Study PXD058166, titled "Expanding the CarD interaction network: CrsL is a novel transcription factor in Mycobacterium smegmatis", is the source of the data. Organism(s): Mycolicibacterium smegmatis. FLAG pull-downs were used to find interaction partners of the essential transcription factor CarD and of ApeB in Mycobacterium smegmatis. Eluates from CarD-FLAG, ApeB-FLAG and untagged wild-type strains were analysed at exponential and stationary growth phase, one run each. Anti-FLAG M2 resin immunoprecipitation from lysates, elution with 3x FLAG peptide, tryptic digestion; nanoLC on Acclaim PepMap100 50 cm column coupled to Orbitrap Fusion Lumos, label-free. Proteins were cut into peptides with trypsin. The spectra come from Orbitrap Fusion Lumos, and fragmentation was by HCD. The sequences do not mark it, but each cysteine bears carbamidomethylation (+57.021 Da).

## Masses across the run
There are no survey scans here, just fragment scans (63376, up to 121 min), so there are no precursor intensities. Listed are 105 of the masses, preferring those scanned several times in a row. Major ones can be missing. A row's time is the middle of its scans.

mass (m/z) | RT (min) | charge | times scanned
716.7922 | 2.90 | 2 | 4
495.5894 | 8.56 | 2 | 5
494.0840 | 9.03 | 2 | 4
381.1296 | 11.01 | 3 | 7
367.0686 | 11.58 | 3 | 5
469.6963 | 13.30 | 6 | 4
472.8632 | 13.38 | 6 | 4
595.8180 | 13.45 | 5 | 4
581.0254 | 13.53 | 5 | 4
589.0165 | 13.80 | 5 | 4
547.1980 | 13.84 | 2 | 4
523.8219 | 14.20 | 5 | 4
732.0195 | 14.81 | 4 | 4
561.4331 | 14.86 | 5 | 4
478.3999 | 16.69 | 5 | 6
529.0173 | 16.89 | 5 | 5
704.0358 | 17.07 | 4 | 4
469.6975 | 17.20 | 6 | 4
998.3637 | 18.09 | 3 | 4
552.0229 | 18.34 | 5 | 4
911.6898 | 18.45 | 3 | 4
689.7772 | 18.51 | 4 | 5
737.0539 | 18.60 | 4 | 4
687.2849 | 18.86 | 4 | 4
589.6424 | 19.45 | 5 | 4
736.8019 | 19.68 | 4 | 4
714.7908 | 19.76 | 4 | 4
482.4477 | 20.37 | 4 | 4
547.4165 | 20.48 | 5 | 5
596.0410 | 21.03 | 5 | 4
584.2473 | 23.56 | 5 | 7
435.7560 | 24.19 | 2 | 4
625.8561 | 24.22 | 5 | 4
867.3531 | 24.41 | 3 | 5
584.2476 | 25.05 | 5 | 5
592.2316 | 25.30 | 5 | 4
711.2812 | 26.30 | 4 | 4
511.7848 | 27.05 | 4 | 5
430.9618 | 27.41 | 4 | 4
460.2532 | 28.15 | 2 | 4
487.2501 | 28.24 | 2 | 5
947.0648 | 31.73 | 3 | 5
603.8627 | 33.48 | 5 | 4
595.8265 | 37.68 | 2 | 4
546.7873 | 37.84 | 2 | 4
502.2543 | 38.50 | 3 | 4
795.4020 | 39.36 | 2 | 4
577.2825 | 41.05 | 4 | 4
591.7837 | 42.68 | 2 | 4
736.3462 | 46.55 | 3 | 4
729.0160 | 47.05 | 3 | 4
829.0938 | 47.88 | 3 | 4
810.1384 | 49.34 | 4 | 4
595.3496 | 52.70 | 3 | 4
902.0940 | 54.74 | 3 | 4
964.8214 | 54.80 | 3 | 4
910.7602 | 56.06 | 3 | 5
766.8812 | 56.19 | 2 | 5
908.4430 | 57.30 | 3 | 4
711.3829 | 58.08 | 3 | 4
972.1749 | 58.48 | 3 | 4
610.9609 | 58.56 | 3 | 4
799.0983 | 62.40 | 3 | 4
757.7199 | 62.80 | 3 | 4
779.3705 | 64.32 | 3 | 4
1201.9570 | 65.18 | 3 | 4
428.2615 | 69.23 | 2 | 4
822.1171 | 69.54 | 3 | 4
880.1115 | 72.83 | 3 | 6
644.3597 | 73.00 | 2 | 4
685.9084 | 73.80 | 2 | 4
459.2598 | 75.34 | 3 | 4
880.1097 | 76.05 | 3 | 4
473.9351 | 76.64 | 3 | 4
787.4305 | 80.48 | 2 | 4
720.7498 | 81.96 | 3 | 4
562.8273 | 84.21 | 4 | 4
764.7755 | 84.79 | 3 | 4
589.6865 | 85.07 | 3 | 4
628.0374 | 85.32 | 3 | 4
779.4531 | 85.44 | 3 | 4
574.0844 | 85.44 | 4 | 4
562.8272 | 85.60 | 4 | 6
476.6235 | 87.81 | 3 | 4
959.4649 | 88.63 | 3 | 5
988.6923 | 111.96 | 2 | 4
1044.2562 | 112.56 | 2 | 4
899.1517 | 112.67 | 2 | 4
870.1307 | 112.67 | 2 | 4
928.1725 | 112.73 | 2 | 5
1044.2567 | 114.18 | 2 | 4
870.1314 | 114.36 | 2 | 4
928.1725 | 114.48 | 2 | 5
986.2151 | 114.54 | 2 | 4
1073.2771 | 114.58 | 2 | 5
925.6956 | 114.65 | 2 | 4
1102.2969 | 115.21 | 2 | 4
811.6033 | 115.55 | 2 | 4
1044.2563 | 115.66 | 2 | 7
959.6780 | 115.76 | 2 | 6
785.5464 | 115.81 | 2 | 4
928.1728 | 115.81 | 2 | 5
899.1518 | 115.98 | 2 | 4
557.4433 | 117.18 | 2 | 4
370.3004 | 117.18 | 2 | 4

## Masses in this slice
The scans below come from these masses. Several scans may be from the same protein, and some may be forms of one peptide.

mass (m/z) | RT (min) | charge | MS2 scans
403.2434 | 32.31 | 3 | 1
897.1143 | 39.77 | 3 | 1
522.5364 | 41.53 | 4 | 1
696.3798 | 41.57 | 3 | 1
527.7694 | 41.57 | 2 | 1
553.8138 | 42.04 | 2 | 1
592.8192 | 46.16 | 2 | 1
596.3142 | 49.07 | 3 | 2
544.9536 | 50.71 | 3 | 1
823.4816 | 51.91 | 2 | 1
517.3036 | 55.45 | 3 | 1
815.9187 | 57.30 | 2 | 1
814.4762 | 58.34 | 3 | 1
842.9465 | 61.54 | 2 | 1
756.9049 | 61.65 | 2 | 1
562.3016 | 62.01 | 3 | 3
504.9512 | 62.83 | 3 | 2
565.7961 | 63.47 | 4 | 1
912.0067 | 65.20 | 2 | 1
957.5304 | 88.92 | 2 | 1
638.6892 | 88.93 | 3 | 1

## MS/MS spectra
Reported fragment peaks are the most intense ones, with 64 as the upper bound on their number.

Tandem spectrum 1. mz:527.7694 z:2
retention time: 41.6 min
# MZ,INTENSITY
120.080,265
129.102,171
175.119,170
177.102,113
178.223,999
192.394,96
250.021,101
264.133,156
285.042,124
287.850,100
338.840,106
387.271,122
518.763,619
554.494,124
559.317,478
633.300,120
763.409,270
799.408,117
Rank 1: QYGFGDLVR
ID confidence: 85%
From: MscS Mechanosensitive ion channel (MSMEI_2041, I7FZC8)
Peak assignments: immonium F (120.080); y1 (175.119); a2 (264.133); y3 (387.271); prec-H2O++ (518.763); y5 (559.317); y7 (763.409)

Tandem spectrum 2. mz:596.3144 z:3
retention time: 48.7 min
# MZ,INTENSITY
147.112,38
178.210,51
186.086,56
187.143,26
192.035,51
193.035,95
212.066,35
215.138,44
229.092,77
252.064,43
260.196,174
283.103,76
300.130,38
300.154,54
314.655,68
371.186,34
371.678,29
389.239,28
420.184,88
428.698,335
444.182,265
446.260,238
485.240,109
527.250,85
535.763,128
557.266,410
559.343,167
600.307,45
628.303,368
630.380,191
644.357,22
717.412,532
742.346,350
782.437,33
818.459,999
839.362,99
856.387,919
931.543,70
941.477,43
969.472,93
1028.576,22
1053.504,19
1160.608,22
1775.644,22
Rank 1: RGDDIANNLTSAIGELK
ID confidence: 99%
From: DUF1641 domain-containing protein (MSMEI_2205, I7FAU4)
Peak assignments: y1 (147.112); int AN (186.086); int LT-CO (187.143); int LT (215.138); int NN (229.092); y2 (260.196); int ANN (300.130); int DIA (300.154); b6++ (314.655); b7++ (371.678); y3 (389.239); b8-NH3++ (420.184); b8++ (428.698); b4 (444.182); y4 (446.260); b9++ (485.240); b10-NH3++ (527.250); b10++ (535.763); b5 (557.266); y5 (559.343); a6 (600.307); b6 (628.303); y6 (630.380); y7 (717.412); b7 (742.346); y8 (818.459); b8-NH3 (839.362); b8 (856.387); y9 (931.543); a9 (941.477); b9 (969.472)

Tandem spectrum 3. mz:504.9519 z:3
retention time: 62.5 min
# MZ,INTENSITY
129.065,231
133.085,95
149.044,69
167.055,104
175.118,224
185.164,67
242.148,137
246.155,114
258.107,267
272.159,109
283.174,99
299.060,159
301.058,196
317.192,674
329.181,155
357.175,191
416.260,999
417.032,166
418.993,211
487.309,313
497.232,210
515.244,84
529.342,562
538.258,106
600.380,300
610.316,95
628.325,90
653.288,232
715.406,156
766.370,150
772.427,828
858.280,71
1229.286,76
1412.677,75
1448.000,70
Rank 1: GAEVLSALGDALVAAR
ID confidence: 99%
From: DUF1641 domain-containing protein (MSMEI_2205, I7FAU4)
Peak assignments: b2 (129.065); y1 (175.118); int ALG (242.148); y2 (246.155); b3 (258.107); int LSA (272.159); y3 (317.192); a4 (329.181); b4 (357.175); y4 (416.260); y5 (529.342); y6 (600.380); b7-H2O (610.316); b7 (628.325); y7 (715.406); y8 (772.427)

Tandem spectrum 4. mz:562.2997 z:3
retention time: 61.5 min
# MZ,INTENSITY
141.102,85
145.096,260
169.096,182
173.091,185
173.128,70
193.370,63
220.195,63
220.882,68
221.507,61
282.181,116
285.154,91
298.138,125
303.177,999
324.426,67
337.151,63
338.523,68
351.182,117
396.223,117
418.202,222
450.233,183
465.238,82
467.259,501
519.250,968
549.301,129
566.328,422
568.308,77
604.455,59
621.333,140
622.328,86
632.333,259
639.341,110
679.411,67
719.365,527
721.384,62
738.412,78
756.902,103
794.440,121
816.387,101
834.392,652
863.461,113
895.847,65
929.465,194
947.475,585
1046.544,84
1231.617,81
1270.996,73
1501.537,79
Rank 1: ATPALNAVLDSLTDQR
ID confidence: 99%
From: DUF1641 domain-containing protein (MSMEI_2205, I7FAU4)
Peak assignments: int PA-CO (141.102); a2 (145.096); int PA (169.096); b2 (173.091); int PAL (282.181); int NAV (285.154); y2 (303.177); y6-H2O++ (351.182); int PALN (396.223); y3 (418.202); y8-H2O++ (465.238); int PALNA (467.259); y4 (519.250); int PALNAV (566.328); b6 (568.308); b7-H2O (621.333); y5 (632.333); b7 (639.341); y6 (719.365); b8-NH3 (721.384); b8 (738.412); y14++ (756.902); y7-H2O (816.387); y7 (834.392); y8-H2O (929.465); y8 (947.475); y9 (1046.544); y11 (1231.617)

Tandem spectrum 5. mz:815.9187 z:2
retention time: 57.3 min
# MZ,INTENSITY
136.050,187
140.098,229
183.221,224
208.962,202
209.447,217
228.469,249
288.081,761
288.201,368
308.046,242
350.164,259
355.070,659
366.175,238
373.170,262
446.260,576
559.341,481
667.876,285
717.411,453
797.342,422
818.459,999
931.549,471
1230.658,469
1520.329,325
Compared with scan 2, this peptide measures about 156.10 Da lighter. The peaks in common include scan 2's y4, y5, y7, y8 and y9. Shifted by that mass: scan 2's b4 to 288.081 (b3 here).
Rank 1: GDDIANNLTSAIGELK
ID confidence: 90%
From: DUF1641 domain-containing protein (MSMEI_2205, I7FAU4)
Peak assignments: b3 (288.081); y4 (446.260); y5 (559.341); y7 (717.411); y8 (818.459); y9 (931.549); y12 (1230.658)

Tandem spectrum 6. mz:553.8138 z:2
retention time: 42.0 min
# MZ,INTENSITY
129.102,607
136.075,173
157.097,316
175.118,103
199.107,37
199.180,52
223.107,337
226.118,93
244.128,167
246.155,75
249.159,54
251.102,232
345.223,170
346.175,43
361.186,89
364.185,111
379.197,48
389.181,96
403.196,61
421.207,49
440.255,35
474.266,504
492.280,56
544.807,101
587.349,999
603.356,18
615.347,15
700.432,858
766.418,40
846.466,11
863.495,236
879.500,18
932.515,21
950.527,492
Rank 1: GVSYLIEVAR
ID confidence: 99%
From: DUF1641 domain-containing protein (MSMEI_2205, I7FAU4)
Peak assignments: a2 (129.102); immonium Y (136.075); b2 (157.097); y1 (175.118); int SY-CO (223.107); b3-H2O (226.118); b3 (244.128); y2 (246.155); int SY (251.102); y3 (345.223); int SYL-H2O (346.175); int SYL (364.185); b4-H2O (389.181); y4 (474.266); prec-H2O++ (544.807); y5 (587.349); b6-H2O (615.347); y6 (700.432); y7-NH3 (846.466); y7 (863.495); y8 (950.527)

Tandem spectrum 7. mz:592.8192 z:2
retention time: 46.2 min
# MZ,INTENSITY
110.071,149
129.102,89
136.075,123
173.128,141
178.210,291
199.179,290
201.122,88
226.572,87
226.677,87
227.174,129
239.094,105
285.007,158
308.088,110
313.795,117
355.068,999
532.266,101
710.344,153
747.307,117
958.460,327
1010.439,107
Rank 1: LITFTTGFER
ID confidence: 60%
From: asparagine synthase (glutamine-hydrolyzing) (asnB, A0R058), if the peptide is right
Peak assignments: a2 (199.179); b2 (227.174); y6 (710.344); y8 (958.460)

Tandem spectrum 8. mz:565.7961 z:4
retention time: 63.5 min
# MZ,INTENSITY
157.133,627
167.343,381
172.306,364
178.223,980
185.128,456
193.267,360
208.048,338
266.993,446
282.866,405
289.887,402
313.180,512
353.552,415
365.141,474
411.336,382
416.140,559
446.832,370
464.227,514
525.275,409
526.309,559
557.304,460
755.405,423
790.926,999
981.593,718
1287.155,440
Rank 1: unknown

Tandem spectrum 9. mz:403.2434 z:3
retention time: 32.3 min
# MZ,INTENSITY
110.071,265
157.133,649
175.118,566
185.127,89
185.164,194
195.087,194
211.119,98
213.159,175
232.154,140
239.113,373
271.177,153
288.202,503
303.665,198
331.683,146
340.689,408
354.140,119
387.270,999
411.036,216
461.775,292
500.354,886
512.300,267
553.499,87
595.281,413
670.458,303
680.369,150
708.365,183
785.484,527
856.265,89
Rank 1: ALTHDGILVIR
ID confidence: 99%
From: Export or membrane protein (MSMEI_2971, I7FD68)
Peak assignments: immonium H (110.071); a2 (157.133); y1 (175.118); b2 (185.127); int LV-CO (185.164); int TH-CO (211.119); int LV (213.159); int TH (239.113); y2-NH3 (271.177); y2 (288.202); int THD (354.140); y3 (387.270); y8++ (461.775); y4 (500.354); y9++ (512.300); b6 (595.281); y6 (670.458); a7 (680.369); b7 (708.365); y7 (785.484)

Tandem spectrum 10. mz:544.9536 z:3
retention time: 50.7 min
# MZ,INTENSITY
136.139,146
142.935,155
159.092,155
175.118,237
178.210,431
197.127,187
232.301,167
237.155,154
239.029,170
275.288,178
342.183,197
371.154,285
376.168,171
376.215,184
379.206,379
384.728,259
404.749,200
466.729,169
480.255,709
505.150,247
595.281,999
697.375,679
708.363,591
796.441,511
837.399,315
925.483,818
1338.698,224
Rank 1: WRLPSGVEIDTGFR
ID confidence: 99%
From: Export or membrane protein (MSMEI_2971, I7FD68)
Peak assignments: immonium W (159.092); y1 (175.118); y3 (379.206); y4 (480.255); y5 (595.281); b6 (697.375); y6 (708.363); b7 (796.441); y7 (837.399); b8 (925.483)

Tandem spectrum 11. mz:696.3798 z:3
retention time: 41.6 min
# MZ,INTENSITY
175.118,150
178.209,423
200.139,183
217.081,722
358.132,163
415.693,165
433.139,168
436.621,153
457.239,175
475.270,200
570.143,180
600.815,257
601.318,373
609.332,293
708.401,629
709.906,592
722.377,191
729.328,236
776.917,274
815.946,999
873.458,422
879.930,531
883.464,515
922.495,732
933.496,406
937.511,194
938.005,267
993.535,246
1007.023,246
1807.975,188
Rank 1: AAAKDPDVGRGVSYLIEVAR
ID confidence: 90%
From: DUF1641 domain-containing protein (MSMEI_2205, I7FAU4)
Peak assignments: y1 (175.118); b5 (457.239); y13++ (709.906); y15++ (815.946); y16++ (873.458); y8-NH3 (933.496); y17++ (937.511); y17++ isotope (938.005)
Likely also present: IGNDADVVTFVSR, charge 2, m/z 696.86; its peaks: y5 (609.332); y6 (708.401); y8 (922.495); y9 (993.535)

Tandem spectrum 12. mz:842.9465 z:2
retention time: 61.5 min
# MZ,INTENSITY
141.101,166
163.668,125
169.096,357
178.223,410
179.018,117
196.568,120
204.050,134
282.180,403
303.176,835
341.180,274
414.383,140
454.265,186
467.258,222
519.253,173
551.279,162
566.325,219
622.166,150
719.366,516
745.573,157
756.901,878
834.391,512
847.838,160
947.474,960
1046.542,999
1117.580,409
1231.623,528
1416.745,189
Same neutral mass as scan 4, at another charge and at about the same time. Recurring here: that scan's y2, y4, y6, y7, y8, y9, y11 and y14++.
Rank 1: ATPALNAVLDSLTDQR
ID confidence: 99%
From: DUF1641 domain-containing protein (MSMEI_2205, I7FAU4)
Peak assignments: int PA-CO (141.101); int PA (169.096); int PAL (282.180); y2 (303.176); b4 (341.180); b5 (454.265); int PALNA (467.258); y4 (519.253); b6-NH3 (551.279); int PALNAV (566.325); y6 (719.366); y14++ (756.901); y7 (834.391); y8 (947.474); y9 (1046.542); y10 (1117.580); y11 (1231.623)

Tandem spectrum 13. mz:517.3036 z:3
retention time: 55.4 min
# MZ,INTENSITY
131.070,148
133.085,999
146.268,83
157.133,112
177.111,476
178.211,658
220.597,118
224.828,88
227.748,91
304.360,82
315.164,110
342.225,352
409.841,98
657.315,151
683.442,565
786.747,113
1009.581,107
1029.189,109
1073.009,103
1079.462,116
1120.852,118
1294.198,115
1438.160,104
Rank 1: ALNAADTPIPALAALK
ID confidence: 60%
From: DUF1641 domain-containing protein (MSMEI_2205, I7FAU4), if the peptide is right
Peak assignments: a2 (157.133); y7++ (342.225); b7 (657.315); y7 (683.442)

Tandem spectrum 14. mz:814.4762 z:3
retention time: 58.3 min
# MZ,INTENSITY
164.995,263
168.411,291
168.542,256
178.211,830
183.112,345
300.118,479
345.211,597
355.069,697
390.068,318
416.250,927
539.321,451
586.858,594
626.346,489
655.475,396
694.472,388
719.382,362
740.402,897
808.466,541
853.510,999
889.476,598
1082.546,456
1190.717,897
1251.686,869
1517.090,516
Rank 1: QVELIGRLPALPDSVGPALVAPTK
ID confidence: 60%
From: Export or membrane protein (MSMEI_2971, I7FD68), if the peptide is right
Peak assignments: int PDS (300.118); y3 (345.211); y4 (416.250); b10++ (539.321); b11-H2O++ (586.858); y13++ (626.346); prec-H2O+++ (808.466); y9 (853.510); b11 (1190.717); y13 (1251.686)

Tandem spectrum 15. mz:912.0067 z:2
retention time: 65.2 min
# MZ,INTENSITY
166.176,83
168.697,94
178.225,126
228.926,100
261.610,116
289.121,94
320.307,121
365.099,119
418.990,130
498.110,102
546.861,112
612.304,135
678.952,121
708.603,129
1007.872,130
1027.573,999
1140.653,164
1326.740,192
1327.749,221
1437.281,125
Rank 1: TGAGPIWIPDESIVVIR
ID confidence: 60%
From: Export or membrane protein (MSMEI_2971, I7FD68), if the peptide is right
Peak assignments: y9 (1027.573); y10 (1140.653); y11 (1326.740); y11 isotope (1327.749)

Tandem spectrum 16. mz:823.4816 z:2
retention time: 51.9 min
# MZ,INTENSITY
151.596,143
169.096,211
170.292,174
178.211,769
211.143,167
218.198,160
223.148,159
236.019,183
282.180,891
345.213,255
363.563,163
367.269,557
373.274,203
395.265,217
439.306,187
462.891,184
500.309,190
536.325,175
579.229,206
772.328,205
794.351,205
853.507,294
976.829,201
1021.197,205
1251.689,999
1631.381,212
Rank 1: LPALPDSVGPALVAPTK
ID confidence: 90%
From: Export or membrane protein (MSMEI_2971, I7FD68)
Peak assignments: b2 (211.143); b3 (282.180); y3 (345.213); a4 (367.269); b4 (395.265); y9 (853.507); y13 (1251.689)

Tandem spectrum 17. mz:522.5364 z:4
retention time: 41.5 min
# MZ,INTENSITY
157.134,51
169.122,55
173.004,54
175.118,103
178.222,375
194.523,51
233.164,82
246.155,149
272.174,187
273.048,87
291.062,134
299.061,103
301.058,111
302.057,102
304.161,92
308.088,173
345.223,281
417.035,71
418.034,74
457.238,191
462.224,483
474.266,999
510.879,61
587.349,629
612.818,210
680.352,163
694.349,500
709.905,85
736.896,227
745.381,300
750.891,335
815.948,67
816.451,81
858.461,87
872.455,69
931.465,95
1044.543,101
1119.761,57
Same neutral mass as scan 11, in a different charge state and at about the same time. Recurring here: scan 11's b5, y1, y13++ and y15++.
Rank 1: AAAKDPDVGRGVSYLIEVAR
ID confidence: 90%
From: DUF1641 domain-containing protein (MSMEI_2205, I7FAU4)
Peak assignments: y1 (175.118); y2 (246.155); y3 (345.223); b5 (457.238); y4 (474.266); y5 (587.349); b13++ (612.818); b14++ (694.349); y13++ (709.905); b15++ (750.891); y15++ (815.948); y15++ isotope (816.451)

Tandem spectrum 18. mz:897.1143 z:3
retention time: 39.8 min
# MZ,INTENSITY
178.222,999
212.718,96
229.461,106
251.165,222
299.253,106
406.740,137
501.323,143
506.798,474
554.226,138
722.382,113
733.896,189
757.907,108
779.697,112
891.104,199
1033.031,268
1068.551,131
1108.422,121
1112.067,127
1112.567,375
Rank 1: ASNGHSAGQNAIDELPDISPVDGIRR
ID confidence: 90%
From: DUF1641 domain-containing protein (MSMEI_2205, I7FAU4)
Peak assignments: y4++ (251.165); y7++ (406.740); y4 (501.323); y9++ (506.798); b6 (554.226); y13++ (733.896); prec-H2O+++ (891.104); y19++ (1033.031); y20++ (1068.551); y21++ (1112.067)

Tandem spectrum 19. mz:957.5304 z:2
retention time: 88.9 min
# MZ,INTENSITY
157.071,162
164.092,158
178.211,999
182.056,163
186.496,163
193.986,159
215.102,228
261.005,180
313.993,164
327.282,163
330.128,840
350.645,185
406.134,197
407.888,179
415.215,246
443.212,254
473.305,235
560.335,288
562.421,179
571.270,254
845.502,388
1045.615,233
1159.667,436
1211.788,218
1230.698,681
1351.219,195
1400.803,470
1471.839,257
Rank 1: DVDLAGLANSLATLSGGLVK
ID confidence: 99%
From: DUF1641 domain-containing protein (MSMEI_2205, I7FAU4)
Peak assignments: b2 (215.102); b3 (330.128); a4 (415.215); b4 (443.212); y5 (473.305); y6 (560.335); b6 (571.270); y9 (845.502); y11 (1045.615); y12 (1159.667); y13 (1230.698); y15 (1400.803); y16 (1471.839)

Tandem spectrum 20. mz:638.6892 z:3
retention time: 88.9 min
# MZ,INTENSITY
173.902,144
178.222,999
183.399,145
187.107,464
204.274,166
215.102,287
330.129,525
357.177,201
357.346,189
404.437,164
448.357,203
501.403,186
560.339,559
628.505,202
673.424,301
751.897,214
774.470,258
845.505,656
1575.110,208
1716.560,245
The same neutral mass as scan 19, at another charge and at about the same time. Recurring here: that scan's b2, b3, y6 and y9.
Rank 1: DVDLAGLANSLATLSGGLVK
ID confidence: 90%
From: DUF1641 domain-containing protein (MSMEI_2205, I7FAU4)
Peak assignments: a2 (187.107); b2 (215.102); b3 (330.129); int DLAG (357.177); y6 (560.339); y7 (673.424); y8 (774.470); y9 (845.505)

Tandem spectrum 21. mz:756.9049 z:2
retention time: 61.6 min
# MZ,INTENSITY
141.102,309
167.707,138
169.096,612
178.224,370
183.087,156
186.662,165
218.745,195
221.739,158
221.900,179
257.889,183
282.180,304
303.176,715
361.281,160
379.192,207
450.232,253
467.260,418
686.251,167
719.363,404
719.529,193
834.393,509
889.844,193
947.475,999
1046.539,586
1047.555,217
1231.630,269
Compared with scan 4, the neutral mass is about 172.08 Da lighter. Recurring here: scan 4's y2, y6, y7, y8, y9 and y11. Shifted by that mass: that scan's b7 to 467.260 (b5 here).
Rank 1: PALNAVLDSLTDQR
ID confidence: 99%
From: DUF1641 domain-containing protein (MSMEI_2205, I7FAU4)
Peak assignments: a2 (141.102); b2 (169.096); b3 (282.180); y2 (303.176); b4-NH3 (379.192); b5-NH3 (450.232); b5 (467.260); y6 (719.363); y7 (834.393); y8 (947.475); y9 (1046.539); y11 (1231.630)

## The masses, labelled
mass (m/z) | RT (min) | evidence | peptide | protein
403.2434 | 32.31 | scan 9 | ALTHDGILVIR | Export or membrane protein (I7FD68)
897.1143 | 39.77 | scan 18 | ASNGHSAGQNAIDELPDISPVDGIRR | DUF1641 domain-containing protein (I7FAU4)
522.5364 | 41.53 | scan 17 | AAAKDPDVGRGVSYLIEVAR | DUF1641 domain-containing protein (I7FAU4)
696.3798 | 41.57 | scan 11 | AAAKDPDVGRGVSYLIEVAR | DUF1641 domain-containing protein (I7FAU4)
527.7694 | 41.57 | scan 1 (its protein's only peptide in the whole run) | QYGFGDLVR | MscS Mechanosensitive ion channel (I7FZC8) (rests on one peptide)
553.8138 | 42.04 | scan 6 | GVSYLIEVAR | DUF1641 domain-containing protein (I7FAU4)
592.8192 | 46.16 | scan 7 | LITFTTGFER (uncertain) | asnB, if the peptide is right
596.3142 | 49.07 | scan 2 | RGDDIANNLTSAIGELK | DUF1641 domain-containing protein (I7FAU4)
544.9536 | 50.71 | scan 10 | WRLPSGVEIDTGFR | Export or membrane protein (I7FD68)
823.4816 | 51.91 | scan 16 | LPALPDSVGPALVAPTK | Export or membrane protein (I7FD68)
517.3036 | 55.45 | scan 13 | ALNAADTPIPALAALK (uncertain) | DUF1641 domain-containing protein (I7FAU4), if the peptide is right
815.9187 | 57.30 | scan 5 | GDDIANNLTSAIGELK | DUF1641 domain-containing protein (I7FAU4)
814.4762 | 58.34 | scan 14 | QVELIGRLPALPDSVGPALVAPTK (uncertain) | Export or membrane protein (I7FD68), if the peptide is right
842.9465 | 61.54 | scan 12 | ATPALNAVLDSLTDQR | DUF1641 domain-containing protein (I7FAU4)
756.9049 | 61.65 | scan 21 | PALNAVLDSLTDQR | DUF1641 domain-containing protein (I7FAU4)
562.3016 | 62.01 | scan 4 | ATPALNAVLDSLTDQR | DUF1641 domain-containing protein (I7FAU4)
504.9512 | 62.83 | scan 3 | GAEVLSALGDALVAAR | DUF1641 domain-containing protein (I7FAU4)
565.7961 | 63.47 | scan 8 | unassigned | -
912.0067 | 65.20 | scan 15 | TGAGPIWIPDESIVVIR (uncertain) | Export or membrane protein (I7FD68), if the peptide is right
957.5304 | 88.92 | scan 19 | DVDLAGLANSLATLSGGLVK | DUF1641 domain-containing protein (I7FAU4)
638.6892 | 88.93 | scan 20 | DVDLAGLANSLATLSGGLVK | DUF1641 domain-containing protein (I7FAU4)

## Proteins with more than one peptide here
- Scans 2, 3, 4, 5, 6, 11, 12, 17, 18, 19, 20 and 21: 9 peptides of DUF1641 domain-containing protein (MSMEI_2205, I7FAU4). These scans cover residues 14-39, 73-89, 106-157 and 176-195 of its 201 residues. Scan 13 may belong here too.
- Scans 9, 10 and 16: 3 peptides of Export or membrane protein (MSMEI_2971, I7FD68). These scans cover residues 45-61 and 127-151 of its 166 residues. Scans 14 and 15 may belong here too.